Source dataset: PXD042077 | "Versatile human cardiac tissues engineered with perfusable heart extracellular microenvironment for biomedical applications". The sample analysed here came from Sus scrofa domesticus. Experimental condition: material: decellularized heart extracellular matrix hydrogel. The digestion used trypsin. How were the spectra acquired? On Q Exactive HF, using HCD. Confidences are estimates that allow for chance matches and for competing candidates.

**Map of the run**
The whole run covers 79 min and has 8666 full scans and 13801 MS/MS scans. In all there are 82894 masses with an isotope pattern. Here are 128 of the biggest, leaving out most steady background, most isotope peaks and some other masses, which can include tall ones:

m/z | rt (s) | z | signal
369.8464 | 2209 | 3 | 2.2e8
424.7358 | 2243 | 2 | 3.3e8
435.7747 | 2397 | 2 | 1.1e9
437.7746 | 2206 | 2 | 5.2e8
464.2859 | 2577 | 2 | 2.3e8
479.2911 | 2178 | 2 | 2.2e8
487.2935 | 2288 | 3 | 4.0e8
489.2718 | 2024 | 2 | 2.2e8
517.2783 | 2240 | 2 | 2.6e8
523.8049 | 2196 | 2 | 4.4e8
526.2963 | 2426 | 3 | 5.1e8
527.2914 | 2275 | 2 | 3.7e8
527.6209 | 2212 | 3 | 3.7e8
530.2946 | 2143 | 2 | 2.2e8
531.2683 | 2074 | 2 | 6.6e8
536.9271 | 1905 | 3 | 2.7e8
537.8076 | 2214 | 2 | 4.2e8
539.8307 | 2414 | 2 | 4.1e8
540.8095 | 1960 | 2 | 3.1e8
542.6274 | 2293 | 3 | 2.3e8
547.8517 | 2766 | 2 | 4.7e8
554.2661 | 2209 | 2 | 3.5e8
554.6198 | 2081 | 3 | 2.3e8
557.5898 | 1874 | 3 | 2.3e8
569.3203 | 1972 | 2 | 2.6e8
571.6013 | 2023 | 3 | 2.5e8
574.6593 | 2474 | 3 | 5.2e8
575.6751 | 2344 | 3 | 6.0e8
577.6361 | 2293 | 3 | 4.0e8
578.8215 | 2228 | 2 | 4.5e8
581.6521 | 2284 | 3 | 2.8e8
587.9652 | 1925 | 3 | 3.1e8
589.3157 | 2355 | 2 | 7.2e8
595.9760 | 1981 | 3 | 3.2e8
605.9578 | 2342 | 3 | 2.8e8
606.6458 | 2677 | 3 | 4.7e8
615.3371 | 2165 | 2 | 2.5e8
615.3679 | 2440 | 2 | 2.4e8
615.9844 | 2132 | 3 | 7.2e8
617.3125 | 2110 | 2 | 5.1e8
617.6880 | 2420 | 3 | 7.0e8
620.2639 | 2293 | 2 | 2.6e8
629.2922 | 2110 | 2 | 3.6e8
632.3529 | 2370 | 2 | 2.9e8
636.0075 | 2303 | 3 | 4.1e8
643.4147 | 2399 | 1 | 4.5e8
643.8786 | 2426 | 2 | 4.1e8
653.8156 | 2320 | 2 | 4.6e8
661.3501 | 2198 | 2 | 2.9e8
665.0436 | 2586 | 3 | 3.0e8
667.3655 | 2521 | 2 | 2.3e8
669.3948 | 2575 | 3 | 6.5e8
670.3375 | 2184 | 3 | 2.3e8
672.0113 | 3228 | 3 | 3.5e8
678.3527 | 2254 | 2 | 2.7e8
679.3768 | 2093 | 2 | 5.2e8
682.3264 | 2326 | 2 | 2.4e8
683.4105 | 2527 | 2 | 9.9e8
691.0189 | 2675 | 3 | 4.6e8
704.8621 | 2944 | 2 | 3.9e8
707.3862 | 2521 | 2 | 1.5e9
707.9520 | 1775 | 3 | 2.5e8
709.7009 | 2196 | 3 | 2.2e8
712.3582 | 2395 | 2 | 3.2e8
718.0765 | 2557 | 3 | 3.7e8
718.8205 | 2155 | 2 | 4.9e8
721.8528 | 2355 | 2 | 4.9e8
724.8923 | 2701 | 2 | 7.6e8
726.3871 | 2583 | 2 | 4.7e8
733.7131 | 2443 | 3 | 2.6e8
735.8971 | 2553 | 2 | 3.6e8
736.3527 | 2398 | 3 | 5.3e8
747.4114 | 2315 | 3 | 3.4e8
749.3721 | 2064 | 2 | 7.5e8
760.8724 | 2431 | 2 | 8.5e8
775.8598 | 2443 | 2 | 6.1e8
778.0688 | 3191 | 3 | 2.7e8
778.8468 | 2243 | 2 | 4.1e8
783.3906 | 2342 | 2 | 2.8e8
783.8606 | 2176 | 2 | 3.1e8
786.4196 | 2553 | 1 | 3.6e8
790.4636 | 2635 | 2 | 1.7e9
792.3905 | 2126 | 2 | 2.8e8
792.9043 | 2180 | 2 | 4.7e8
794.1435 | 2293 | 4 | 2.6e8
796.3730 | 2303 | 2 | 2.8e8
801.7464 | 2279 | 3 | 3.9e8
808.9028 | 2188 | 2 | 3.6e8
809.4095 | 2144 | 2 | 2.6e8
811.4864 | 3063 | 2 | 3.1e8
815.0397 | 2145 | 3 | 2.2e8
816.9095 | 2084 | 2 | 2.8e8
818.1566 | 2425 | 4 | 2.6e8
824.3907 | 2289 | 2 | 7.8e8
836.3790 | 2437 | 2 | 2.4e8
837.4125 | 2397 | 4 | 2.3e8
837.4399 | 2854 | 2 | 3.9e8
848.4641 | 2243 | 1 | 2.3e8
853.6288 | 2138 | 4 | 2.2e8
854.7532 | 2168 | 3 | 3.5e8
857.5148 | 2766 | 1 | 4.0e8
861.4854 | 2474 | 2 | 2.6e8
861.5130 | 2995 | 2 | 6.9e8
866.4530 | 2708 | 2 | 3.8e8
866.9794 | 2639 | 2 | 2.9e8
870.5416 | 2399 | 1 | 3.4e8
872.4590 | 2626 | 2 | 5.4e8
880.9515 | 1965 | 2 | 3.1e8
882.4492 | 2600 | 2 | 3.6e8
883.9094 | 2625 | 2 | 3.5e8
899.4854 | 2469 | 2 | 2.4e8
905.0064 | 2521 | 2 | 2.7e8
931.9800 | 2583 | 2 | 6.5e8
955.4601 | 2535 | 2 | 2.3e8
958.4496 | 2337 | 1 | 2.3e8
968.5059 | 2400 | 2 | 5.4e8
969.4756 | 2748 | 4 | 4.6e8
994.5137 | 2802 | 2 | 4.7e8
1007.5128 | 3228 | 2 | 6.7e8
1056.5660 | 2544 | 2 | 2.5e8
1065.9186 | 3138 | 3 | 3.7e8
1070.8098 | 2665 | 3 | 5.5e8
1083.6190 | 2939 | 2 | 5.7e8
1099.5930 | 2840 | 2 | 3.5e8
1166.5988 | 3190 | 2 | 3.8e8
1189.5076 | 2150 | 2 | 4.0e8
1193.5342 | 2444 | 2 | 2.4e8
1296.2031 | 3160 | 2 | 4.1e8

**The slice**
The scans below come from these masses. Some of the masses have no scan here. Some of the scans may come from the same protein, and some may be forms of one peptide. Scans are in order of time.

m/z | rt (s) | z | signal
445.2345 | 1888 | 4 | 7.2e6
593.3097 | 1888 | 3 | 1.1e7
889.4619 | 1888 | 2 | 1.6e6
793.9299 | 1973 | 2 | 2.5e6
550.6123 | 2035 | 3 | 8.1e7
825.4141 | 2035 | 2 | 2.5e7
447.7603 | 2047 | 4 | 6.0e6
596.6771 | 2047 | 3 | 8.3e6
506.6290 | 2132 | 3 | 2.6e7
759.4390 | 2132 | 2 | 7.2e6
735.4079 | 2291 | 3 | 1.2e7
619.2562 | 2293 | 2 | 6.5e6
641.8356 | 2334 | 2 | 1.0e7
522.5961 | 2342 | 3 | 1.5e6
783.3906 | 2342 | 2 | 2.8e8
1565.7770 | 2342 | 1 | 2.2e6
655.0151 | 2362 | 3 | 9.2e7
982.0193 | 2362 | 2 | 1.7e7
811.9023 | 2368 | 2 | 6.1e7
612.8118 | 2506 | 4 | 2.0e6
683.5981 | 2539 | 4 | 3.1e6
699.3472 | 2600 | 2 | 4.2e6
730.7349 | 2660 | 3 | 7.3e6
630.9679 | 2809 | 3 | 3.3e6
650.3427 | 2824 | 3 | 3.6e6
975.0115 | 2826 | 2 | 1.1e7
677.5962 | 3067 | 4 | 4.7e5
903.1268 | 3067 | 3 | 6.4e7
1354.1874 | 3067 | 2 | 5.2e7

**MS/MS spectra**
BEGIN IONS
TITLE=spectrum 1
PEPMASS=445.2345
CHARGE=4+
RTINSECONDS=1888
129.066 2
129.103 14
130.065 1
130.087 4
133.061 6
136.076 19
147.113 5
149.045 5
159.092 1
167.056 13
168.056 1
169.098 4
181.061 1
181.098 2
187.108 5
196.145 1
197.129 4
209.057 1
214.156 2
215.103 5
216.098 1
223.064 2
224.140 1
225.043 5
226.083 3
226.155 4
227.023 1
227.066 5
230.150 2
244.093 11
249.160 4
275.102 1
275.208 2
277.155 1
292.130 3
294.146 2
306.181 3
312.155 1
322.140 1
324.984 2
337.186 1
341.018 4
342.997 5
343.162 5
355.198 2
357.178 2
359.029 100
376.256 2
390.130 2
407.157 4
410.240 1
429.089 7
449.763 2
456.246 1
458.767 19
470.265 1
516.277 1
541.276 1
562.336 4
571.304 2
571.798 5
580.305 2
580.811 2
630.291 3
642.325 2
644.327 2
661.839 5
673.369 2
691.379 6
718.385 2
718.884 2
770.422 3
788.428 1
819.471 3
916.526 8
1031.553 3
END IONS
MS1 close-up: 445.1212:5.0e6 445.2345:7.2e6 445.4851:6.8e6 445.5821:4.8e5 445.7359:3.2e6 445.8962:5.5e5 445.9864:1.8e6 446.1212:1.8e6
First choice: VDQLYQDPKEWTKK (99%)
Protein: Alpha-1,4 glucan phosphorylase (A0A4X1V5I1)
Peaks accounted for:
* 129.103 = y1-18
* 130.087 = y1-17
* 136.076 = Imm-Y
* 147.113 = y1
* 159.092 = Imm-W
* 187.108 = a2
* 215.103 = b2
* 275.208 = y2
* 306.181 = y7^3+
* 337.186 = y5-18^2+
* 343.162 = b3
* 355.198 = PKE internal
* 357.178 = DQL internal
* 376.256 = y3
* 407.157 = YQD internal
* 410.240 = y6^2+
* 449.763 = y7-18^2+
* 456.246 = b4
* 458.767 = y7^2+
* 516.277 = y8^2+
* 541.276 = PKEW internal
* 562.336 = y4
* 571.304 = y9-18^2+
* 571.798 = y9-17^2+
* 580.305 = y9^2+
* 580.811 = y9^2+ 13C
* 642.325 = PKEWT internal
* 661.839 = y10^2+
* 673.369 = y5-18
* 691.379 = y5
* 718.385 = y11^2+
* 718.884 = y11^2+ 13C
* 770.422 = PKEWTK internal
* 819.471 = y6
* 916.526 = y7
* 1031.553 = y8

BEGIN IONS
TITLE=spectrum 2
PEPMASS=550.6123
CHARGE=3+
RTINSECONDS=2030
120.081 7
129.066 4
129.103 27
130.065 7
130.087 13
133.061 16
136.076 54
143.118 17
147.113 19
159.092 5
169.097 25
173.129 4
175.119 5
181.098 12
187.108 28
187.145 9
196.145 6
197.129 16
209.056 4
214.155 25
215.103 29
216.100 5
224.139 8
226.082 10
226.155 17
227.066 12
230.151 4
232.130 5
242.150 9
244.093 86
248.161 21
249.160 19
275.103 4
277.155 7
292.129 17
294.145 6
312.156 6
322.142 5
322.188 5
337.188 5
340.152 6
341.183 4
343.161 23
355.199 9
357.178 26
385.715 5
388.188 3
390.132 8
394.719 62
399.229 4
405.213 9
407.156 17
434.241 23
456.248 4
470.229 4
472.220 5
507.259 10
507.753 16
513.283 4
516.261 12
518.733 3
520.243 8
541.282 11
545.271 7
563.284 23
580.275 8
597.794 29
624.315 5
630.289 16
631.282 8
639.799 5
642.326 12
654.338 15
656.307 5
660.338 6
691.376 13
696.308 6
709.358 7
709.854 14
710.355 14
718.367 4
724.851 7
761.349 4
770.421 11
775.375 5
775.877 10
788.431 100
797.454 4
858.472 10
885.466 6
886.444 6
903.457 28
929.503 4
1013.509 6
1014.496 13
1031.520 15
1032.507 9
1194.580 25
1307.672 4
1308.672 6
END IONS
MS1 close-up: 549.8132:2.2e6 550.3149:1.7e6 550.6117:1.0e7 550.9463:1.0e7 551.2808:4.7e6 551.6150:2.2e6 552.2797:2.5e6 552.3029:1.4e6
Compared with scan 1, this peptide measures about 128.09 Da lighter. Shared peaks include scan 1's b2, b3, b4 and y1. Shifted by that mass: that scan's y3 to 248.161 (y2 here), y4 to 434.241 (y3 here), y5 to 563.284 (y4 here), y6 to 691.376 (y5 here), y7 to 788.431 (y6 here).
First choice: VDQLYQDPKEWTK (99%)
Protein: Alpha-1,4 glucan phosphorylase (A0A4X1V5I1)
Peaks accounted for:
* 129.103 = y1-18
* 130.087 = y1-17
* 136.076 = Imm-Y
* 147.113 = y1
* 159.092 = Imm-W
* 187.108 = a2
* 214.155 = QL-28 internal
* 215.103 = b2
* 216.100 = DQ-28 internal
* 226.155 = PK internal
* 230.151 = y2-18
* 242.150 = QL internal
* 244.093 = DQ internal
* 248.161 = y2
* 249.160 = LY-28 internal
* 277.155 = LY internal
* 292.129 = YQ internal
* 337.188 = y5-18^2+
* 341.183 = DPK internal
* 343.161 = b3
* 355.199 = PKE internal
* 357.178 = DQL internal
* 385.715 = y6-18^2+
* 394.719 = y6^2+
* 405.213 = QLY internal
* 407.156 = YQD internal
* 434.241 = y3
* 456.248 = b4
* 507.259 = y8-18^2+
* 507.753 = y8-17^2+
* 516.261 = y8^2+
* 520.243 = DQLY internal
* 541.282 = PKEW internal
* 545.271 = y4-18
* 563.284 = y4
* 597.794 = y9^2+
* 642.326 = PKEWT internal
* 654.338 = y10^2+
* 691.376 = y5
* 709.358 = y11-18^2+
* 709.854 = y11-17^2+
* 710.355 = y11-17^2+ 13C
* 718.367 = y11^2+
* 770.421 = y6-18
* 775.877 = y12^2+
* 788.431 = y6
* 903.457 = y7
* 1013.509 = y8-18
* 1014.496 = y8-17
* 1031.520 = y8
* 1194.580 = y9
* 1307.672 = y10
* 1308.672 = y10 13C

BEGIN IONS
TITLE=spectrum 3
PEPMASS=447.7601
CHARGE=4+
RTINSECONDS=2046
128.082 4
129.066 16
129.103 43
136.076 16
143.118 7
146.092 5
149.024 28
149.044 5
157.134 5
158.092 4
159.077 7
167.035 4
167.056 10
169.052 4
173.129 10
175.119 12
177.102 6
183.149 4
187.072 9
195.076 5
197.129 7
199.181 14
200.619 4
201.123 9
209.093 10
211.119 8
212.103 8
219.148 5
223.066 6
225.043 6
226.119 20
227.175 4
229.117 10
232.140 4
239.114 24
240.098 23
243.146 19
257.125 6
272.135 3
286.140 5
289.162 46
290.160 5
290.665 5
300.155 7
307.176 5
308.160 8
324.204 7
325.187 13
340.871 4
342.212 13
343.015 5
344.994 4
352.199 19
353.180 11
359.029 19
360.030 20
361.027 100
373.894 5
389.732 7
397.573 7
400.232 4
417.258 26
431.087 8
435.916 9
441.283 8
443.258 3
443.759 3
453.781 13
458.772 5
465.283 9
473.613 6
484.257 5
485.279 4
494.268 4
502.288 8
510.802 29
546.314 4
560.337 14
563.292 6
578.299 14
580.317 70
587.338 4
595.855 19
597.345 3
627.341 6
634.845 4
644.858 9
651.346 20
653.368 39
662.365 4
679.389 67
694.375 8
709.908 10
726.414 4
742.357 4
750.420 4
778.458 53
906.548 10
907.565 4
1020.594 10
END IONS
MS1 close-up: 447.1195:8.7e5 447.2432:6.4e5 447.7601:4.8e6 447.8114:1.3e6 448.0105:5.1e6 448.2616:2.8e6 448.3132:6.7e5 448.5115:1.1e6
First choice: QQIIDAVNKVVYKGGR (99%)
Protein: a variant or close relative of Collagen alpha-3(VI) chain (COL6A3, A0A8D0XST9)
Peaks accounted for:
* 136.076 = Imm-Y
* 158.092 = y1-17
* 159.077 = DA-28 internal
* 175.119 = y1
* 187.072 = DA internal
* 199.181 = II-28 internal
* 200.619 = y4-17^2+
* 201.123 = ID-28 internal
* 227.175 = II internal
* 229.117 = ID internal
* 232.140 = y2
* 239.114 = b2-18
* 240.098 = b2-17
* 243.146 = NK internal
* 257.125 = b2
* 272.135 = y3-17
* 286.140 = DAV internal
* 289.162 = y3
* 290.665 = y5^2+
* 300.155 = IDA internal
* 340.871 = y9^3+
* 342.212 = a3
* 352.199 = b3-18
* 353.180 = b3-17
* 373.894 = y10^3+
* 389.732 = y7^2+
* 397.573 = y11^3+
* 400.232 = y4-17
* 417.258 = y4
* 435.916 = y12^3+
* 441.283 = VNKV internal
* 443.258 = precursor-18^4+
* 453.781 = y8^2+
* 465.283 = b4-18
* 473.613 = y13^3+
* 502.288 = y9-17^2+
* 510.802 = y9^2+
* 546.314 = b10-18^2+
* 560.337 = y10^2+
* 563.292 = y5-17
* 580.317 = y5
* 587.338 = y11-17^2+
* 595.855 = y11^2+
* 644.858 = y12-17^2+
* 651.346 = b6-18
* 653.368 = y12^2+
* 662.365 = y6-17
* 679.389 = y6
* 709.908 = y13^2+
* 778.458 = y7
* 906.548 = y8
* 1020.594 = y9

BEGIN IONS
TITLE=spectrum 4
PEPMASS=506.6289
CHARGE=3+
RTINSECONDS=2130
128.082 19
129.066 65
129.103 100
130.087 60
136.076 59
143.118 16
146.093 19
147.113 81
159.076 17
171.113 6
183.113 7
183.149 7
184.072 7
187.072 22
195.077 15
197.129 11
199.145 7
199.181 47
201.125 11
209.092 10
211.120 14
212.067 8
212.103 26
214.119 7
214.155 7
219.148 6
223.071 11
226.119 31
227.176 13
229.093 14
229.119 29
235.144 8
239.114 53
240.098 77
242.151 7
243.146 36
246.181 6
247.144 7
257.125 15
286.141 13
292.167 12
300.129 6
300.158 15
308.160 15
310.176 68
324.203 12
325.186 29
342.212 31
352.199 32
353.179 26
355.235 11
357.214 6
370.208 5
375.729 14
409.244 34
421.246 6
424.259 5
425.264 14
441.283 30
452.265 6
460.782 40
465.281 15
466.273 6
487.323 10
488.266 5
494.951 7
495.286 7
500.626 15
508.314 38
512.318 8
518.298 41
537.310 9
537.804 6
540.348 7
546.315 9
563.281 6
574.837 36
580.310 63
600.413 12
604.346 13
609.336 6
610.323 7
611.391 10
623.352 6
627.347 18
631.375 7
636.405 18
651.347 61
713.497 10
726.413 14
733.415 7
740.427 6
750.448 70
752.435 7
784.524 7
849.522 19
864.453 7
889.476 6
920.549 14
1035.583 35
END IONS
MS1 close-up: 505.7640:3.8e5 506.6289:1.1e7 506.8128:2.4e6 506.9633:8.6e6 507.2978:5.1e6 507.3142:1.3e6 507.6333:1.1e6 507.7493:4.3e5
Against scan 3, this peptide measures about 270.15 Da lighter. Shared peaks include that scan's b2. Moved by the same mass: that scan's y4 to 147.113 (y1 here), y5 to 310.176 (y2 here), y6 to 409.244 (y3 here), y7 to 508.314 (y4 here), y8 to 636.405 (y5 here).
First choice: QQIIDAVNKVVYK (99%)
Protein: a variant or close relative of Collagen alpha-3(VI) chain (COL6A3, A0A8D0XST9)
Peaks accounted for:
* 129.103 = y1-18
* 130.087 = y1-17
* 136.076 = Imm-Y
* 143.118 = AV-28 internal
* 147.113 = y1
* 159.076 = DA-28 internal
* 171.113 = AV internal
* 187.072 = DA internal
* 199.145 = VV internal
* 199.181 = II-28 internal
* 201.125 = ID-28 internal
* 214.119 = VN internal
* 214.155 = QI-28 internal
* 227.176 = II internal
* 229.119 = ID internal
* 239.114 = b2-18
* 240.098 = b2-17
* 242.151 = QI internal
* 243.146 = NK internal
* 257.125 = b2
* 286.141 = DAV internal
* 292.167 = y2-18
* 300.158 = IDA internal
* 310.176 = y2
* 342.212 = a3
* 352.199 = b3-18
* 353.179 = b3-17
* 355.235 = QII internal
* 370.208 = b3
* 375.729 = y6^2+
* 409.244 = y3
* 425.264 = y7^2+
* 441.283 = VNKV internal
* 452.265 = y8-17^2+
* 460.782 = y8^2+
* 465.281 = b4-18
* 466.273 = b4-17
* 500.626 = precursor-18^3+
* 508.314 = y4
* 518.298 = y9^2+
* 546.315 = b10-18^2+
* 574.837 = y10^2+
* 580.310 = b5-18
* 631.375 = y11^2+
* 636.405 = y5
* 651.347 = b6-18
* 733.415 = y6-17
* 750.448 = y6
* 849.522 = y7
* 864.453 = b8-18
* 920.549 = y8
* 1035.583 = y9

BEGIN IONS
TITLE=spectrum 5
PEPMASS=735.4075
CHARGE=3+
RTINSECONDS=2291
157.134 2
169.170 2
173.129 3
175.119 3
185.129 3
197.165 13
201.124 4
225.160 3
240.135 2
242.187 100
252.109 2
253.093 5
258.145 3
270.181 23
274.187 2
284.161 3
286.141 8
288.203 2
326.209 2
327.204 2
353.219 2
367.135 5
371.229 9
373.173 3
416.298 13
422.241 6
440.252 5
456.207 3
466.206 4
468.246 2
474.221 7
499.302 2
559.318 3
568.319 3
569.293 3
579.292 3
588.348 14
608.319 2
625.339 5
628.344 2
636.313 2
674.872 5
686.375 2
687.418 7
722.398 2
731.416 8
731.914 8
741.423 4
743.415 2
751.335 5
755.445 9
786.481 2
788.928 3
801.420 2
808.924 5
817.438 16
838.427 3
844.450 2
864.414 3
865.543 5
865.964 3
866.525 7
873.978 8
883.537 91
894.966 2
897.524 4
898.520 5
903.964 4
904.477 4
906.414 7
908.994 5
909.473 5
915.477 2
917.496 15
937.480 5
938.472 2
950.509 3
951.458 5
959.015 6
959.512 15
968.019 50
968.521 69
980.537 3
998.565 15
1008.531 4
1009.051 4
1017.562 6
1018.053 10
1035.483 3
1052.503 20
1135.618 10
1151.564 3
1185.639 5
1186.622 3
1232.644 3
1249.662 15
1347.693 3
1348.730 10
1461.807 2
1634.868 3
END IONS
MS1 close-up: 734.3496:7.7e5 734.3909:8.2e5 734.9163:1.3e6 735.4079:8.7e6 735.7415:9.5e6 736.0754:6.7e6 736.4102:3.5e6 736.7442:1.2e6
First choice: (cam)-LVTSIGDIVNHDPVVGDRLK (80%)
Protein: Alpha-1,4 glucan phosphorylase (A0A4X1V5I1), if the peptide is right
Peaks accounted for:
* 173.129 = VT-28 internal
* 201.124 = VT internal
* 240.135 = SIG-18 internal
* 242.187 = a2
* 252.109 = NH internal
* 253.093 = HD internal
* 258.145 = SIG internal
* 270.181 = b2
* 286.141 = IGD internal
* 327.204 = IVN internal
* 353.219 = b3-18
* 367.135 = NHD internal
* 371.229 = b3
* 373.173 = SIGD internal
* 416.298 = y3
* 440.252 = b4-18
* 466.206 = VNHD internal
* 468.246 = PVVGD internal
* 559.318 = y10-18^2+
* 568.319 = y10^2+
* 588.348 = y5
* 625.339 = y11^2+
* 674.872 = y12^2+
* 687.418 = y6
* 722.398 = y13-18^2+
* 731.416 = y13^2+
* 731.914 = y13^2+ 13C
* 786.481 = y7
* 788.928 = y14^2+
* 808.924 = b15^2+
* 817.438 = y15^2+
* 866.525 = y8-17
* 873.978 = y16^2+
* 883.537 = y8
* 894.966 = b17^2+
* 908.994 = y17-17^2+
* 917.496 = y17^2+
* 959.015 = y18-18^2+
* 959.512 = y18-17^2+
* 968.019 = y18^2+
* 968.521 = y18^2+ 13C
* 998.565 = y9
* 1009.051 = y19-17^2+
* 1017.562 = y19^2+
* 1135.618 = y10
* 1232.644 = y11-17
* 1249.662 = y11
* 1348.730 = y12
* 1461.807 = y13

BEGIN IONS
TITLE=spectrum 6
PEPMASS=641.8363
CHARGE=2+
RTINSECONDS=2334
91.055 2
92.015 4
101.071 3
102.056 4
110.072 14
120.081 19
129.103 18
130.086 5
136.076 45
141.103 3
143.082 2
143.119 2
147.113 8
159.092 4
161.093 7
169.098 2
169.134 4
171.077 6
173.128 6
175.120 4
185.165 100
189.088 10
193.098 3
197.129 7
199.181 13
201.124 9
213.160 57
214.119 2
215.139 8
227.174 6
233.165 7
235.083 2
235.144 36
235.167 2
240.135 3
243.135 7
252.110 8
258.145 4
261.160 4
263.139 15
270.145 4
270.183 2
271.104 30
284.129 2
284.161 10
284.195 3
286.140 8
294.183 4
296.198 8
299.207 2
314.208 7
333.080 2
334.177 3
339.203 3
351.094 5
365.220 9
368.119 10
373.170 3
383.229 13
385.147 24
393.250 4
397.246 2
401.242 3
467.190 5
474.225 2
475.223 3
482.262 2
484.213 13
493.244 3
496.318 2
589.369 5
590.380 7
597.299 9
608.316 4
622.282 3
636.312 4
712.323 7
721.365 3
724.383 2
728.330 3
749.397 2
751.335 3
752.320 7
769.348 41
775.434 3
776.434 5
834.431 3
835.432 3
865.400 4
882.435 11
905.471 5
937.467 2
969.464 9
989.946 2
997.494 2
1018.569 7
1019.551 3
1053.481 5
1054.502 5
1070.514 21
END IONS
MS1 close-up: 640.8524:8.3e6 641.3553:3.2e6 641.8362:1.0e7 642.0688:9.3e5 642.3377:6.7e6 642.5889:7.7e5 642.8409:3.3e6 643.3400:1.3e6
First choice: LVTSIGDIVNHD (99%)
Protein: Alpha-1,4 glucan phosphorylase (A0A4X1V5I1)
Peaks accounted for:
* 110.072 = Imm-H
* 161.093 = TS-28 internal
* 171.077 = TS-18 internal
* 173.128 = VT-28 internal
* 185.165 = a2
* 189.088 = TS internal
* 201.124 = VT internal
* 213.160 = b2
* 214.119 = VN internal
* 240.135 = SIG-18 internal
* 252.110 = NH internal
* 258.145 = SIG internal
* 271.104 = y2
* 286.140 = IGD internal
* 296.198 = b3-18
* 314.208 = b3
* 368.119 = y3-17
* 373.170 = SIGD internal
* 383.229 = b4-18
* 385.147 = y3
* 401.242 = b4
* 467.190 = y4-17
* 484.213 = y4
* 496.318 = b5-18
* 597.299 = y5
* 712.323 = y6
* 751.335 = y7-18
* 752.320 = y7-17
* 769.348 = y7
* 865.400 = y8-17
* 882.435 = y8
* 969.464 = y9
* 1053.481 = y10-17
* 1070.514 = y10

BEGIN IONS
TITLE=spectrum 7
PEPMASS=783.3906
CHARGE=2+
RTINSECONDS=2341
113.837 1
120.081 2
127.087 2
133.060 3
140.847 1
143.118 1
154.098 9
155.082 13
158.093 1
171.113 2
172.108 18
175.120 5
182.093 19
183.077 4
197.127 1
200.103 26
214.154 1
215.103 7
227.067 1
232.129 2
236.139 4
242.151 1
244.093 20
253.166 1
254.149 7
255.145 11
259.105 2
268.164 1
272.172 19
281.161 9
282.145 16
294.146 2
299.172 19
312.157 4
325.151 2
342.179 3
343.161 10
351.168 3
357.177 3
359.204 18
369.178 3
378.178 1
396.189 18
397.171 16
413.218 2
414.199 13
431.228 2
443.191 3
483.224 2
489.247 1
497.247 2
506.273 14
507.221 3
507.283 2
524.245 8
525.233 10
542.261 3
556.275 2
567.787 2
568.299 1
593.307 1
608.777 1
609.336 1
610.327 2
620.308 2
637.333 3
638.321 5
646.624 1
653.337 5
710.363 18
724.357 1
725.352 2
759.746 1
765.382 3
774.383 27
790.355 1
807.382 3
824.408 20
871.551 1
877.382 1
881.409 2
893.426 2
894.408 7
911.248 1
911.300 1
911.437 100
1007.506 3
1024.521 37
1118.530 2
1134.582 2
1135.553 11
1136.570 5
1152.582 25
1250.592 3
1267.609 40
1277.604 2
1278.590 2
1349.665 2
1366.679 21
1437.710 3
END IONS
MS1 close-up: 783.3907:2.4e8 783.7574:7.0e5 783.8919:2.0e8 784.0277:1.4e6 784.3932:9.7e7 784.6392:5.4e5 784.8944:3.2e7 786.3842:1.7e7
First choice: QAVDQISNGFFSPR (99%)
Protein: Alpha-1,4 glucan phosphorylase (A0A4X1V5I1)
Peaks accounted for:
* 120.081 = Imm-F
* 143.118 = AV-28 internal
* 158.093 = y1-17
* 171.113 = AV internal
* 172.108 = a2
* 175.120 = y1
* 182.093 = b2-18
* 183.077 = b2-17
* 200.103 = b2
* 214.154 = QI-28 internal
* 215.103 = VD internal
* 242.151 = QI internal
* 244.093 = DQ internal
* 255.145 = y2-17
* 259.105 = SNG internal
* 272.172 = y2
* 281.161 = b3-18
* 282.145 = b3-17
* 299.172 = b3
* 342.179 = y3-17
* 343.161 = VDQ internal
* 357.177 = DQI internal
* 359.204 = y3
* 396.189 = b4-18
* 397.171 = b4-17
* 414.199 = b4
* 489.247 = y4-17
* 506.273 = y4
* 524.245 = b5-18
* 525.233 = b5-17
* 542.261 = b5
* 567.787 = y10-18^2+
* 637.333 = b6-18
* 638.321 = b6-17
* 653.337 = y5
* 710.363 = y6
* 724.357 = b7-18
* 725.352 = b7-17
* 774.383 = precursor-18^2+
* 807.382 = y7-17
* 824.408 = y7
* 893.426 = y8-18
* 894.408 = y8-17
* 911.437 = y8
* 1007.506 = y9-17
* 1024.521 = y9
* 1134.582 = y10-18
* 1135.553 = y10-17
* 1152.582 = y10
* 1250.592 = y11-17
* 1267.609 = y11
* 1366.679 = y12
* 1437.710 = y13

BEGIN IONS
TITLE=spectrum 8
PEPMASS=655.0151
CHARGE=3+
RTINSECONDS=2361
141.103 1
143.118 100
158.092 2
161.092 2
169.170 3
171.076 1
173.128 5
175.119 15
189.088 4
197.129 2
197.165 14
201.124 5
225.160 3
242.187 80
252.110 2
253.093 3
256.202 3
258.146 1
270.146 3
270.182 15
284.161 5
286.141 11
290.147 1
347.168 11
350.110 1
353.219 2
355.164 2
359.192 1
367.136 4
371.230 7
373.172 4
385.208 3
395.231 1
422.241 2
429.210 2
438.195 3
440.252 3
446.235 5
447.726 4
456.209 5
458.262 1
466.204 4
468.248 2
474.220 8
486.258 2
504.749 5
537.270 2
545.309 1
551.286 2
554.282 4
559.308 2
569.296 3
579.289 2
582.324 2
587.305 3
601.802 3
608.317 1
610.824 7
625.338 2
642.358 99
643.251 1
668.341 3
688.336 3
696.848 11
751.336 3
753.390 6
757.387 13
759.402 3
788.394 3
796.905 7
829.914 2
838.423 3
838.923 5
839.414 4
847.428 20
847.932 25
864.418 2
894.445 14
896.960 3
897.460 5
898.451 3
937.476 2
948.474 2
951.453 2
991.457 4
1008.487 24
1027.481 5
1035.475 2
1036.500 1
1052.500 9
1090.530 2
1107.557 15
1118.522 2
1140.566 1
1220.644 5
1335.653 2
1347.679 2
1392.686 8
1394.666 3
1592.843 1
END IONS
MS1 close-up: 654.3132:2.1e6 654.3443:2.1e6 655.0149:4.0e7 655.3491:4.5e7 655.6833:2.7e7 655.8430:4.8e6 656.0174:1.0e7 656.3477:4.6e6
First choice: (cam)-LVTSIGDIVNHDPVVGDR (85%)
Protein: Alpha-1,4 glucan phosphorylase (A0A4X1V5I1)
Peaks accounted for:
* 143.118 = a1
* 158.092 = y1-17
* 161.092 = TS-28 internal
* 171.076 = TS-18 internal
* 173.128 = VT-28 internal
* 175.119 = y1
* 189.088 = TS internal
* 197.129 = PV internal
* 201.124 = VT internal
* 242.187 = a2
* 252.110 = NH internal
* 253.093 = HD internal
* 258.146 = SIG internal
* 270.182 = b2
* 286.141 = IGD internal
* 290.147 = y2
* 347.168 = y3
* 353.219 = b3-18
* 359.192 = TSIG internal
* 367.136 = NHD internal
* 371.230 = b3
* 373.172 = SIGD internal
* 385.208 = GDIV internal
* 429.210 = y4-17
* 440.252 = b4-18
* 446.235 = y4
* 447.726 = y8^2+
* 458.262 = b4
* 466.204 = VNHD internal
* 468.248 = PVVGD internal
* 504.749 = y9^2+
* 545.309 = y5
* 554.282 = y10^2+
* 610.824 = y11^2+
* 625.338 = y6-17
* 642.358 = y6
* 668.341 = y12^2+
* 688.336 = y13-17^2+
* 696.848 = y13^2+
* 753.390 = y14^2+
* 757.387 = y7
* 759.402 = b14^2+
* 788.394 = y15-17^2+
* 796.905 = y15^2+
* 838.423 = y16-18^2+
* 838.923 = y16-17^2+
* 847.428 = y16^2+
* 847.932 = y16^2+ 13C
* 894.445 = y8
* 896.960 = y17^2+
* 897.460 = y17^2+ 13C
* 991.457 = y9-17
* 1008.487 = y9
* 1090.530 = y10-17
* 1107.557 = y10
* 1220.644 = y11
* 1392.686 = y13

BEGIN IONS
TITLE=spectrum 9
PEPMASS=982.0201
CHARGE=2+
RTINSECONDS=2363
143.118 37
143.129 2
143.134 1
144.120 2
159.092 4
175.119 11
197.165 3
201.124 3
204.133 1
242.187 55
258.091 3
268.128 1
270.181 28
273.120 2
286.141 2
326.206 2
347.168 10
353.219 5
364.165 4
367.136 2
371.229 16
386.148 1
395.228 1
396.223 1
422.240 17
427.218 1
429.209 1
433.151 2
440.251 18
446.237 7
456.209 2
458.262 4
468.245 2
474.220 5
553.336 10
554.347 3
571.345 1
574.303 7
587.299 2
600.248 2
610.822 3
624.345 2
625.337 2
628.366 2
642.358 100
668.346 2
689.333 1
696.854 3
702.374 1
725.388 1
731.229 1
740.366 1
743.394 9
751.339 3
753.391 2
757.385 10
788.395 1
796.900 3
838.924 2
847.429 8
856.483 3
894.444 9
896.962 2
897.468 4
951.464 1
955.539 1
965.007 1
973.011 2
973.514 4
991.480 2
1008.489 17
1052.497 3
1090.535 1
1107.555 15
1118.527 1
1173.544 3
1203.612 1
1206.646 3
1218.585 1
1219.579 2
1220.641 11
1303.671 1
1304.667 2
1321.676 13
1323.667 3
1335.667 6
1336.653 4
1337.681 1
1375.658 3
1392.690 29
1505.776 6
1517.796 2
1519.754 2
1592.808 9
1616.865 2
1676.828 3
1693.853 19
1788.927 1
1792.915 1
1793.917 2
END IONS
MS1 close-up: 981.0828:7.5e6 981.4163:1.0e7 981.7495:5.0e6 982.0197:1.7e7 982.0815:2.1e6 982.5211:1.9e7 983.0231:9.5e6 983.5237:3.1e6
The same neutral mass as scan 8, in a different charge state and at about the same time. Shared peaks include that scan's y11, y11^2+, y13, y13^2+, y14^2+, y15^2+, y16^2+ and y17^2+.
First choice: (cam)-LVTSIGDIVNHDPVVGDR (70%)
Protein: Alpha-1,4 glucan phosphorylase (A0A4X1V5I1), if the peptide is right
Peaks accounted for:
* 143.118 = a1
* 144.120 = a1 13C
* 175.119 = y1
* 201.124 = VT internal
* 242.187 = a2
* 270.181 = b2
* 273.120 = y2-17
* 286.141 = IGD internal
* 347.168 = y3
* 353.219 = b3-18
* 367.136 = NHD internal
* 371.229 = b3
* 429.209 = y4-17
* 440.251 = b4-18
* 446.237 = y4
* 458.262 = b4
* 468.245 = PVVGD internal
* 553.336 = b5-18
* 571.345 = b5
* 610.822 = y11^2+
* 624.345 = y6-18
* 625.337 = y6-17
* 628.366 = b6
* 642.358 = y6
* 696.854 = y13^2+
* 725.388 = b7-18
* 743.394 = b7
* 753.391 = y14^2+
* 757.385 = y7
* 788.395 = y15-17^2+
* 796.900 = y15^2+
* 838.924 = y16-17^2+
* 847.429 = y16^2+
* 856.483 = b8
* 894.444 = y8
* 896.962 = y17^2+
* 897.468 = y17^2+ 13C
* 955.539 = b9
* 973.011 = precursor-18^2+
* 1008.489 = y9
* 1090.535 = y10-17
* 1107.555 = y10
* 1203.612 = y11-17
* 1206.646 = b11
* 1220.641 = y11
* 1303.671 = b12-18
* 1304.667 = b12-18 13C
* 1321.676 = b12
* 1335.667 = y12
* 1375.658 = y13-17
* 1392.690 = y13
* 1505.776 = y14
* 1517.796 = b14
* 1592.808 = y15
* 1616.865 = b15
* 1676.828 = y16-17
* 1693.853 = y16
* 1788.927 = b17
* 1792.915 = y17
* 1793.917 = y17 13C

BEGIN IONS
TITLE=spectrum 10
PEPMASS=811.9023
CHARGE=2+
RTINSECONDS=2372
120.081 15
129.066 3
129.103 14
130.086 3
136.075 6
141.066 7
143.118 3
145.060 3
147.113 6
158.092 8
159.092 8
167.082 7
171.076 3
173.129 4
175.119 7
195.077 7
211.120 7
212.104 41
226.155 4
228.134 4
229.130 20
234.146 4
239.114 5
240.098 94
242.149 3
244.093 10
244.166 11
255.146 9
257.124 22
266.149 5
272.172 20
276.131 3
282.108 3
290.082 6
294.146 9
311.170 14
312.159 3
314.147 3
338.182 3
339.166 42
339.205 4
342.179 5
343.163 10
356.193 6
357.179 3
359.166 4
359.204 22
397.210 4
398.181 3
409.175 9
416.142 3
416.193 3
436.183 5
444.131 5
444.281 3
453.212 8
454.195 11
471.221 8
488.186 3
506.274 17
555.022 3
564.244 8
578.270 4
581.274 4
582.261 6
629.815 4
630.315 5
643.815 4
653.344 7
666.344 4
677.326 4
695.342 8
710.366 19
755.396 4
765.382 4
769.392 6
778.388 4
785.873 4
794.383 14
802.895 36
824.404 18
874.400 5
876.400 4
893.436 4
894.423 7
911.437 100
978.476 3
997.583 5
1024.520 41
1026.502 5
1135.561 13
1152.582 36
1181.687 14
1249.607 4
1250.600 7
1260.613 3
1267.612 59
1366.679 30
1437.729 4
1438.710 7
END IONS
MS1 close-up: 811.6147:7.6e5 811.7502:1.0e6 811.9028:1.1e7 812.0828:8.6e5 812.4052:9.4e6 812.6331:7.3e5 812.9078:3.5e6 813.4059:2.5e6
First choice: unidentified

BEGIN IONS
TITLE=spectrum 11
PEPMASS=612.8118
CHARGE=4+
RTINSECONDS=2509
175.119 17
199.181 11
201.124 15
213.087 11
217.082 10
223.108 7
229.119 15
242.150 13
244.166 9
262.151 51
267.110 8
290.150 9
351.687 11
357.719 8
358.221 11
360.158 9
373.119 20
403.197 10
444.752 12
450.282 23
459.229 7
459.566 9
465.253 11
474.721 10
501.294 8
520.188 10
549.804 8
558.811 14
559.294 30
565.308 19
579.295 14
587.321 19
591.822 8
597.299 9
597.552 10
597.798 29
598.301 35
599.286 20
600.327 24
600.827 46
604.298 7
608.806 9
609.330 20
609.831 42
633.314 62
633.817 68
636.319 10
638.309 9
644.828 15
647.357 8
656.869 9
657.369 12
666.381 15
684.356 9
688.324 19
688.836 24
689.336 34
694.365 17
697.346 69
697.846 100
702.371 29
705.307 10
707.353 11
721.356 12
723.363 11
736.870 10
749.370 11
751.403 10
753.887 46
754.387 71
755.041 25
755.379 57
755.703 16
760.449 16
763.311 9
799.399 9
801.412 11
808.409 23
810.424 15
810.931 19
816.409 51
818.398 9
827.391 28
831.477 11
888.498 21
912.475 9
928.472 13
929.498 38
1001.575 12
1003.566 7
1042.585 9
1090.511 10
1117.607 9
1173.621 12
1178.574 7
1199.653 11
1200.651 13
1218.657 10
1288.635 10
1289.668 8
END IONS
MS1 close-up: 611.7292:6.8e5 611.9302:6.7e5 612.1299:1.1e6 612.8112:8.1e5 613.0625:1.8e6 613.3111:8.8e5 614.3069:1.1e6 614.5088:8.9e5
First choice: (cam)-KPDC(cam)FKDLVDMLLNHDRFK (35%); alternatively K(cam)PDC(cam)FKDLVDMLLNHDRFK (20%); alternatively KPD(cam)C(cam)FKDLVDMLLNHDRFK (10%)
These differ only in where the modification sits.
Protein: Alpha-1,4 glucan phosphorylase (A0A4X1V5I1), if the peptide is right
Peaks accounted for (best match):
* 351.687 = y5^2+
* 450.282 = y3
* 465.253 = y7^2+
* 474.721 = b7^2+
* 565.308 = y4
* 587.321 = y9^2+
* 636.319 = y10-17^2+
* 638.309 = b10^2+
* 644.828 = y10^2+
* 684.356 = y16^3+
* 694.365 = y11^2+
* 702.371 = y5
* 705.307 = b5
* 755.041 = y18^3+
* 755.379 = y18^3+ 13C
* 799.399 = y6-17
* 808.409 = y13^2+
* 816.409 = y6
* 912.475 = y7-17
* 929.498 = y7
* 1042.585 = y8
* 1173.621 = y9
* 1288.635 = y10

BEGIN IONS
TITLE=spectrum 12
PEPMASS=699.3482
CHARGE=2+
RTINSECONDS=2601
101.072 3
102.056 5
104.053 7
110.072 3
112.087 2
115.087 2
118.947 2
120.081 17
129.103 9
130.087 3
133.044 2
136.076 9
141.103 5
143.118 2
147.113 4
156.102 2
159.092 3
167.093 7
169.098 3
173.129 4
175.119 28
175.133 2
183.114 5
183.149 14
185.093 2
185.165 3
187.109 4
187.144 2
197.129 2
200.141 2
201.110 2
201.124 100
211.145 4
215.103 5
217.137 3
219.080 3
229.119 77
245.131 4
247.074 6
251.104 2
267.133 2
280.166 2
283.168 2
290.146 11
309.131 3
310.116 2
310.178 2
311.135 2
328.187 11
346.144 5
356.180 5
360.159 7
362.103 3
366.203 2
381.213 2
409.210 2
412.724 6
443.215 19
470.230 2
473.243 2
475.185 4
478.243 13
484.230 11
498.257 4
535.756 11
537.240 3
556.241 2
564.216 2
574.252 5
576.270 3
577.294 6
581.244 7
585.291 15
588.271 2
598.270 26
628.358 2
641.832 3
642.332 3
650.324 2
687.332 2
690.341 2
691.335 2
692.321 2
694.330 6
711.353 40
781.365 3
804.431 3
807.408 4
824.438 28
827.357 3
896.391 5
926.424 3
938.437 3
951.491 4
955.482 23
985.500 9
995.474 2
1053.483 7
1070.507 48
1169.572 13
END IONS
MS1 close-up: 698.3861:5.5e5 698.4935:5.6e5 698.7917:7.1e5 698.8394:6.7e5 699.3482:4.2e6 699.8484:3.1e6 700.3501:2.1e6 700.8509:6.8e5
First choice: DLVDMLLNH(cam)DR (75%)
Protein: Alpha-1,4 glucan phosphorylase (A0A4X1V5I1), if the peptide is right
Peaks accounted for:
* 104.053 = Imm-M
* 110.072 = Imm-H
* 112.087 = Imm-R-17
* 175.119 = y1
* 187.109 = VD-28 internal
* 201.124 = a2
* 215.103 = VD internal
* 217.137 = ML-28 internal
* 219.080 = DM-28 internal
* 229.119 = b2
* 245.131 = ML internal
* 247.074 = DM internal
* 290.146 = y2
* 309.131 = NH(cam) internal
* 310.116 = H(cam)D internal
* 310.178 = b3-18
* 328.187 = b3
* 346.144 = VDM internal
* 356.180 = y5^2+
* 360.159 = DML internal
* 412.724 = y6^2+
* 443.215 = b4
* 473.243 = DMLL internal
* 478.243 = y7^2+
* 484.230 = y3
* 535.756 = y8^2+
* 537.240 = LNH(cam)D internal
* 556.241 = b5-18
* 574.252 = b5
* 581.244 = y4-17
* 585.291 = y9^2+
* 598.270 = y4
* 641.832 = y10^2+
* 642.332 = y10^2+ 13C
* 687.332 = b6
* 690.341 = precursor-18^2+
* 694.330 = y5-17
* 711.353 = y5
* 807.408 = y6-17
* 824.438 = y6
* 955.482 = y7
* 1053.483 = y8-17
* 1070.507 = y8
* 1169.572 = y9

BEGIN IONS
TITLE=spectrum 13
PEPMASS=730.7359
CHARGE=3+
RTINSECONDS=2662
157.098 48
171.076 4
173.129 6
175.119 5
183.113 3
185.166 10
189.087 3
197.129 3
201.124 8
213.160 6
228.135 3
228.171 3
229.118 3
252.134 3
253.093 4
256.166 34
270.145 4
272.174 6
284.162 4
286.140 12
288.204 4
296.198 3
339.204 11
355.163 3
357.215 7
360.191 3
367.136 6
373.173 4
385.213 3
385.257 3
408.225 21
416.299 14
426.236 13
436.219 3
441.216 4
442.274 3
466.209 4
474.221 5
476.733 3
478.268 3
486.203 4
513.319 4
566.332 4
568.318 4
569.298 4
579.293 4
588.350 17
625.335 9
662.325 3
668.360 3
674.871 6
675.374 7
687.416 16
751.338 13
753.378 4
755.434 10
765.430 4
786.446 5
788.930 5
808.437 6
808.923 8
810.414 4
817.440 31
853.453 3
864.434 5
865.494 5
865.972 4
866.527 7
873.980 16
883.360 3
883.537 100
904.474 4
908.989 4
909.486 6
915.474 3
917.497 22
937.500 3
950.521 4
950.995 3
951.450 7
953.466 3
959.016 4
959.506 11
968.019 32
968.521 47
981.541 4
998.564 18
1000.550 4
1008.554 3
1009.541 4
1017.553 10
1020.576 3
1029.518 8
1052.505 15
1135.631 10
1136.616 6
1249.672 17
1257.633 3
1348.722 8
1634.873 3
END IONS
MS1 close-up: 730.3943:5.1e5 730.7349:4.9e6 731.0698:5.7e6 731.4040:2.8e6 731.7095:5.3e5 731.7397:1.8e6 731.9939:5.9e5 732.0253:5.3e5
First choice: (carb)-LVTSIGDIVNHDPVVGDRLK (90%)
Protein: Alpha-1,4 glucan phosphorylase (A0A4X1V5I1)
Peaks accounted for:
* 157.098 = b1
* 171.076 = TS-18 internal
* 173.129 = VT-28 internal
* 183.113 = VT-18 internal
* 185.166 = IV-28 internal
* 189.087 = TS internal
* 197.129 = PV internal
* 201.124 = VT internal
* 213.160 = IV internal
* 228.171 = a2
* 229.118 = DI internal
* 253.093 = HD internal
* 256.166 = b2
* 286.140 = IGD internal
* 296.198 = PVV internal
* 339.204 = b3-18
* 357.215 = b3
* 367.136 = NHD internal
* 373.173 = SIGD internal
* 416.299 = y3
* 426.236 = b4-18
* 442.274 = y8^2+
* 466.209 = VNHD internal
* 513.319 = y4-18
* 568.318 = y10^2+
* 588.350 = y5
* 625.335 = y11^2+
* 674.871 = y12^2+
* 675.374 = y12^2+ 13C
* 687.416 = y6
* 788.930 = y14^2+
* 808.437 = y15-18^2+
* 808.923 = y15-17^2+
* 817.440 = y15^2+
* 873.980 = y16^2+
* 883.537 = y8
* 908.989 = y17-17^2+
* 909.486 = y17-17^2+ 13C
* 917.497 = y17^2+
* 959.016 = y18-18^2+
* 959.506 = y18-17^2+
* 968.019 = y18^2+
* 968.521 = y18^2+ 13C
* 981.541 = y9-17
* 998.564 = y9
* 1008.554 = y19-18^2+
* 1017.553 = y19^2+
* 1135.631 = y10
* 1249.672 = y11
* 1348.722 = y12

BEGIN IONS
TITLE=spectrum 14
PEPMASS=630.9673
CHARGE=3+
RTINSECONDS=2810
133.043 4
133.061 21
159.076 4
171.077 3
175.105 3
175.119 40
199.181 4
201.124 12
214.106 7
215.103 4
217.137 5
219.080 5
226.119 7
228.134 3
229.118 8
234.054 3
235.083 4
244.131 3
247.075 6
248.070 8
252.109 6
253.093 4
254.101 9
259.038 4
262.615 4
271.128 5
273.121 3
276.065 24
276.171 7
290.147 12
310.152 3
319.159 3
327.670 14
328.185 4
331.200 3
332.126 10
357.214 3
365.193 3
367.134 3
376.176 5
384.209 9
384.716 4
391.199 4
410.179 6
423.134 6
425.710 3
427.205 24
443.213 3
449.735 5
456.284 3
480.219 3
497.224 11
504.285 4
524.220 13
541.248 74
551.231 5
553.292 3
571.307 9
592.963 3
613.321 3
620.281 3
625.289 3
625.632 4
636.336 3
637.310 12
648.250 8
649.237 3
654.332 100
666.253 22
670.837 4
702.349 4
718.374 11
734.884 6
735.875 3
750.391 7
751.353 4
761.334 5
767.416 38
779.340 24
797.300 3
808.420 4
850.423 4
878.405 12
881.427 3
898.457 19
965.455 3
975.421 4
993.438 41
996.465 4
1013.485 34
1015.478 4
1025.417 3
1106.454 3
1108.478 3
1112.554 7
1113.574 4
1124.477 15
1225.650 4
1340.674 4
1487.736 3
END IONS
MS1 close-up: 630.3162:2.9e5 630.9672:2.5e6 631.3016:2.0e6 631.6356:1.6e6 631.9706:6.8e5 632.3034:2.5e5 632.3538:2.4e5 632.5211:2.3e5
First choice: DC(cam)FKDLVDMLLNHDR (99%)
Protein: Alpha-1,4 glucan phosphorylase (A0A4X1V5I1)
Peaks accounted for:
* 133.043 = Imm-C(cam)
* 175.119 = y1
* 201.124 = DL-28 internal
* 214.106 = y3^2+
* 215.103 = VD internal
* 219.080 = DM-28 internal
* 228.134 = LN internal
* 229.118 = DL internal
* 244.131 = KD internal
* 247.075 = DM internal
* 248.070 = a2
* 252.109 = NH internal
* 253.093 = HD internal
* 262.615 = y4-17^2+
* 271.128 = y4^2+
* 273.121 = y2-17
* 276.065 = b2
* 276.171 = FK internal
* 290.147 = y2
* 319.159 = y5-17^2+
* 327.670 = y5^2+
* 328.185 = DLV internal
* 357.214 = KDL internal
* 365.193 = LNH internal
* 367.134 = NHD internal
* 384.209 = y6^2+
* 391.199 = FKD internal
* 410.179 = y3-17
* 423.134 = b3
* 427.205 = y3
* 443.213 = DLVD internal
* 449.735 = y7^2+
* 456.284 = KDLV internal
* 480.219 = LNHD internal
* 497.224 = b8^2+
* 504.285 = FKDL internal
* 524.220 = y4-17
* 541.248 = y4
* 551.231 = b4
* 613.321 = y10^2+
* 625.289 = precursor-17^3+
* 637.310 = y5-17
* 648.250 = b5-18
* 654.332 = y5
* 666.253 = b5
* 670.837 = y11^2+
* 734.884 = y12^2+
* 750.391 = y6-17
* 761.334 = b6-18
* 767.416 = y6
* 779.340 = b6
* 808.420 = y13^2+
* 878.405 = b7
* 881.427 = y7-17
* 898.457 = y7
* 975.421 = b8-18
* 993.438 = b8
* 996.465 = y8-17
* 1013.485 = y8
* 1112.554 = y9
* 1124.477 = b9
* 1340.674 = y11

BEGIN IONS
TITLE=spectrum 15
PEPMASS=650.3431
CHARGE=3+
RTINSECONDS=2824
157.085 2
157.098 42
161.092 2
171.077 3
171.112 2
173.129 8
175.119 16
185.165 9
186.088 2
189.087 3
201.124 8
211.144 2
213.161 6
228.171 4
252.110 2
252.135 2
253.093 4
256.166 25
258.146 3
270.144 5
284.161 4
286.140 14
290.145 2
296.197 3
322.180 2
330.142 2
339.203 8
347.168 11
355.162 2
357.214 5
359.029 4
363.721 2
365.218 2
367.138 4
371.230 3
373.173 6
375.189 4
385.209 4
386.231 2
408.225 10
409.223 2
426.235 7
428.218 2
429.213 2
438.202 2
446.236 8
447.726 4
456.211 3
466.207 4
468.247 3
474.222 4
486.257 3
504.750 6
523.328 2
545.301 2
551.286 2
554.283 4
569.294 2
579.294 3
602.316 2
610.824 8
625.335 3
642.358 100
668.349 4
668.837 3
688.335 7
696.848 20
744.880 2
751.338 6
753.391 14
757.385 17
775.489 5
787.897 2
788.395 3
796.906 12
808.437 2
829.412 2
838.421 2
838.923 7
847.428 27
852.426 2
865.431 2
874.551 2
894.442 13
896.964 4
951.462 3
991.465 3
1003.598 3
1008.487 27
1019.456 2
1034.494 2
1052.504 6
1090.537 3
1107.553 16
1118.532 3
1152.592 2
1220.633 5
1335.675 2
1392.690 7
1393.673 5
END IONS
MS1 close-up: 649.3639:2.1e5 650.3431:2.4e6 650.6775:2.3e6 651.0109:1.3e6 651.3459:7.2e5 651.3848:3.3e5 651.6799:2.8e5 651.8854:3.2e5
Compared with scan 8, the neutral mass is about 14.02 Da lighter. The peaks in common include scan 8's y11, y11^2+, y13, y13^2+, y14^2+, y15^2+, y16^2+ and y17^2+. Shifted by that mass: scan 8's b2 to 256.166, b3 to 357.214.
First choice: (carb)-LVTSIGDIVNHDPVVGDR (90%)
Protein: Alpha-1,4 glucan phosphorylase (A0A4X1V5I1)
Peaks accounted for:
* 157.098 = b1
* 161.092 = TS-28 internal
* 171.077 = TS-18 internal
* 171.112 = IG internal
* 173.129 = VT-28 internal
* 175.119 = y1
* 185.165 = IV-28 internal
* 189.087 = TS internal
* 201.124 = VT internal
* 213.161 = IV internal
* 228.171 = a2
* 252.110 = NH internal
* 253.093 = HD internal
* 256.166 = b2
* 258.146 = SIG internal
* 286.140 = IGD internal
* 290.145 = y2
* 296.197 = PVV internal
* 330.142 = y3-17
* 339.203 = b3-18
* 347.168 = y3
* 357.214 = b3
* 367.138 = NHD internal
* 373.173 = SIGD internal
* 385.209 = GDIV internal
* 426.235 = b4-18
* 429.213 = y4-17
* 446.236 = y4
* 447.726 = y8^2+
* 466.207 = VNHD internal
* 468.247 = PVVGD internal
* 504.750 = y9^2+
* 545.301 = y5
* 554.283 = y10^2+
* 602.316 = y11-17^2+
* 610.824 = y11^2+
* 625.335 = y6-17
* 642.358 = y6
* 688.335 = y13-17^2+
* 696.848 = y13^2+
* 744.880 = y14-17^2+
* 753.391 = y14^2+
* 757.385 = y7
* 787.897 = y15-18^2+
* 788.395 = y15-17^2+
* 796.906 = y15^2+
* 838.421 = y16-18^2+
* 838.923 = y16-17^2+
* 847.428 = y16^2+
* 894.442 = y8
* 896.964 = y17^2+
* 991.465 = y9-17
* 1008.487 = y9
* 1090.537 = y10-17
* 1107.553 = y10
* 1220.633 = y11
* 1335.675 = y12
* 1392.690 = y13

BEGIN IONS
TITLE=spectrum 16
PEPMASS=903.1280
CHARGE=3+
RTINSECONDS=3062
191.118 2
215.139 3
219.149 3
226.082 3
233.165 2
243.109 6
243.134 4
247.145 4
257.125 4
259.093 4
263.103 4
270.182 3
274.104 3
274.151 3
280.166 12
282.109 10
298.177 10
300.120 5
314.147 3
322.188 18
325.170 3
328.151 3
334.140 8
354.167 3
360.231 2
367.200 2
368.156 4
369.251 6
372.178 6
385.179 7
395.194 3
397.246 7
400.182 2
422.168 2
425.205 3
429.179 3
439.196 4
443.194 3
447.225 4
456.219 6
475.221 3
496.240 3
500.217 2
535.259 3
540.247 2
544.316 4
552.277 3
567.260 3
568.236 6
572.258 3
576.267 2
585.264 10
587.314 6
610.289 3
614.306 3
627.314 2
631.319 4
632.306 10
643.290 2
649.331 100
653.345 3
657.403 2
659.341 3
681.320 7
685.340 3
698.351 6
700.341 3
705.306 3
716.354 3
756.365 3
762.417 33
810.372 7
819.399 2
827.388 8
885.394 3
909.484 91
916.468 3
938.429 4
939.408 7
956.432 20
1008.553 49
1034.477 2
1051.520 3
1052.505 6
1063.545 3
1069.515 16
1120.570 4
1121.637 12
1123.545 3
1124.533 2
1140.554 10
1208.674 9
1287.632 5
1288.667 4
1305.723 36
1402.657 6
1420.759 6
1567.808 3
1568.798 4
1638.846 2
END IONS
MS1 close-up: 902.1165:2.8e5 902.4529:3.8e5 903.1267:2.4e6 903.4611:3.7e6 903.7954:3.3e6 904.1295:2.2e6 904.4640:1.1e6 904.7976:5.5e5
First choice: AANQAELEEIAFDPSLVFIPTEFR (99%)
Protein: a variant or close relative of Collagen alpha-3(VI) chain (COL6A3, A0A8D0XST9)
Peaks accounted for:
* 215.139 = EL-28 internal
* 219.149 = VF-28 internal
* 243.109 = NQ internal
* 243.134 = EL internal
* 247.145 = VF internal
* 257.125 = b3
* 259.093 = EE internal
* 263.103 = FD internal
* 280.166 = PSL-18 internal
* 282.109 = DPS-18 internal
* 298.177 = PSL internal
* 300.120 = DPS internal
* 314.147 = ANQ internal
* 322.188 = y2
* 325.170 = y5^2+
* 328.151 = PTE internal
* 334.140 = AFD internal
* 354.167 = ELE-18 internal
* 360.231 = LVF internal
* 368.156 = b4-17
* 372.178 = ELE internal
* 385.179 = b4
* 397.246 = PSLV internal
* 439.196 = b5-17
* 447.225 = IAFD internal
* 456.219 = b5
* 475.221 = PTEF internal
* 535.259 = y4-17
* 544.316 = PSLVF internal
* 552.277 = y4
* 567.260 = b6-18
* 568.236 = b6-17
* 585.264 = b6
* 631.319 = y5-18
* 632.306 = y5-17
* 649.331 = y5
* 657.403 = PSLVFI internal
* 681.320 = b7-17
* 698.351 = b7
* 762.417 = y6
* 810.372 = b8-17
* 827.388 = b8
* 909.484 = y7
* 938.429 = b9-18
* 939.408 = b9-17
* 956.432 = b9
* 1008.553 = y8
* 1051.520 = b10-18
* 1069.515 = b10
* 1121.637 = y9
* 1140.554 = b11
* 1208.674 = y10
* 1287.632 = b12
* 1305.723 = y11
* 1402.657 = b13
* 1420.759 = y12
* 1567.808 = y13
* 1568.798 = y13 13C
* 1638.846 = y14
Probably co-isolated: SADFVVEAIGTEVGTLGFSIEGPSQAK, 3+, precursor 903.79. Ions: b3 274.104, y6 587.314, y7 716.354, y10 1063.545, y11 1120.570

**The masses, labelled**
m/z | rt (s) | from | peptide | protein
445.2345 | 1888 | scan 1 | VDQLYQDPKEWTKK | Alpha-1,4 glucan phosphorylase (A0A4X1V5I1)
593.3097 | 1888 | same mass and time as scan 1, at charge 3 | VDQLYQDPKEWTKK | Alpha-1,4 glucan phosphorylase (A0A4X1V5I1)
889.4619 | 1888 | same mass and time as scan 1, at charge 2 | VDQLYQDPKEWTKK | Alpha-1,4 glucan phosphorylase (A0A4X1V5I1)
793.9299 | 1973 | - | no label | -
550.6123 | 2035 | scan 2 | VDQLYQDPKEWTK | Alpha-1,4 glucan phosphorylase (A0A4X1V5I1)
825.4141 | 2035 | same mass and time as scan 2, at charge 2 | VDQLYQDPKEWTK | Alpha-1,4 glucan phosphorylase (A0A4X1V5I1)
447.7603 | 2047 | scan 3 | QQIIDAVNKVVYKGGR | a variant or close relative of COL6A3
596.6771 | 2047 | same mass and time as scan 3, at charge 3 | QQIIDAVNKVVYKGGR | a variant or close relative of COL6A3
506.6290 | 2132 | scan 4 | QQIIDAVNKVVYK | a variant or close relative of COL6A3
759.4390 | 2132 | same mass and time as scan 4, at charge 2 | QQIIDAVNKVVYK | a variant or close relative of COL6A3
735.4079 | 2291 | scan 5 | (cam)-LVTSIGDIVNHDPVVGDRLK (uncertain) | Alpha-1,4 glucan phosphorylase (A0A4X1V5I1), if the peptide is right
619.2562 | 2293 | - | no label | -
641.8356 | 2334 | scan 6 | LVTSIGDIVNHD | Alpha-1,4 glucan phosphorylase (A0A4X1V5I1)
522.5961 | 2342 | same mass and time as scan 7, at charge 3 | QAVDQISNGFFSPR | Alpha-1,4 glucan phosphorylase (A0A4X1V5I1)
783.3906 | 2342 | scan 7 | QAVDQISNGFFSPR | Alpha-1,4 glucan phosphorylase (A0A4X1V5I1)
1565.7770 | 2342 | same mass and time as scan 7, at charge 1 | QAVDQISNGFFSPR | Alpha-1,4 glucan phosphorylase (A0A4X1V5I1)
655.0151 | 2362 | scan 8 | (cam)-LVTSIGDIVNHDPVVGDR | Alpha-1,4 glucan phosphorylase (A0A4X1V5I1)
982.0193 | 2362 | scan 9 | (cam)-LVTSIGDIVNHDPVVGDR (uncertain) | Alpha-1,4 glucan phosphorylase (A0A4X1V5I1), if the peptide is right
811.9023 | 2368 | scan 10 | no label | -
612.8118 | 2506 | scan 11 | (cam)-KPDC(cam)FKDLVDMLLNHDRFK (only a guess) | Alpha-1,4 glucan phosphorylase (A0A4X1V5I1), if the peptide is right
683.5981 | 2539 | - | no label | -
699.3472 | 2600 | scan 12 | DLVDMLLNH(cam)DR (uncertain) | Alpha-1,4 glucan phosphorylase (A0A4X1V5I1), if the peptide is right
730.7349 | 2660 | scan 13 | (carb)-LVTSIGDIVNHDPVVGDRLK | Alpha-1,4 glucan phosphorylase (A0A4X1V5I1)
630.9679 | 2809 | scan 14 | DC(cam)FKDLVDMLLNHDR | Alpha-1,4 glucan phosphorylase (A0A4X1V5I1)
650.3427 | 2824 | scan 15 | (carb)-LVTSIGDIVNHDPVVGDR | Alpha-1,4 glucan phosphorylase (A0A4X1V5I1)
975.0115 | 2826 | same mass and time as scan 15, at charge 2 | (carb)-LVTSIGDIVNHDPVVGDR | Alpha-1,4 glucan phosphorylase (A0A4X1V5I1)
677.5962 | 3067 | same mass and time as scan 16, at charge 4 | AANQAELEEIAFDPSLVFIPTEFR | a variant or close relative of COL6A3
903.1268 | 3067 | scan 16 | AANQAELEEIAFDPSLVFIPTEFR | a variant or close relative of COL6A3
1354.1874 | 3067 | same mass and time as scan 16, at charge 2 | AANQAELEEIAFDPSLVFIPTEFR | a variant or close relative of COL6A3

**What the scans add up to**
- Scans 1, 2, 6, 7, 8, 13, 14 and 15: 7 peptides of Alpha-1,4 glucan phosphorylase (A0A4X1V5I1). These scans cover residues 623-642, 741-754, 757-771 and 788-801 of its 843 residues. Scans 5, 9, 11 and 12 may belong here too.
- Scans 3, 4 and 16: 3 peptides of Collagen alpha-3(VI) chain (COL6A3, A0A8D0XST9) or of its close relatives.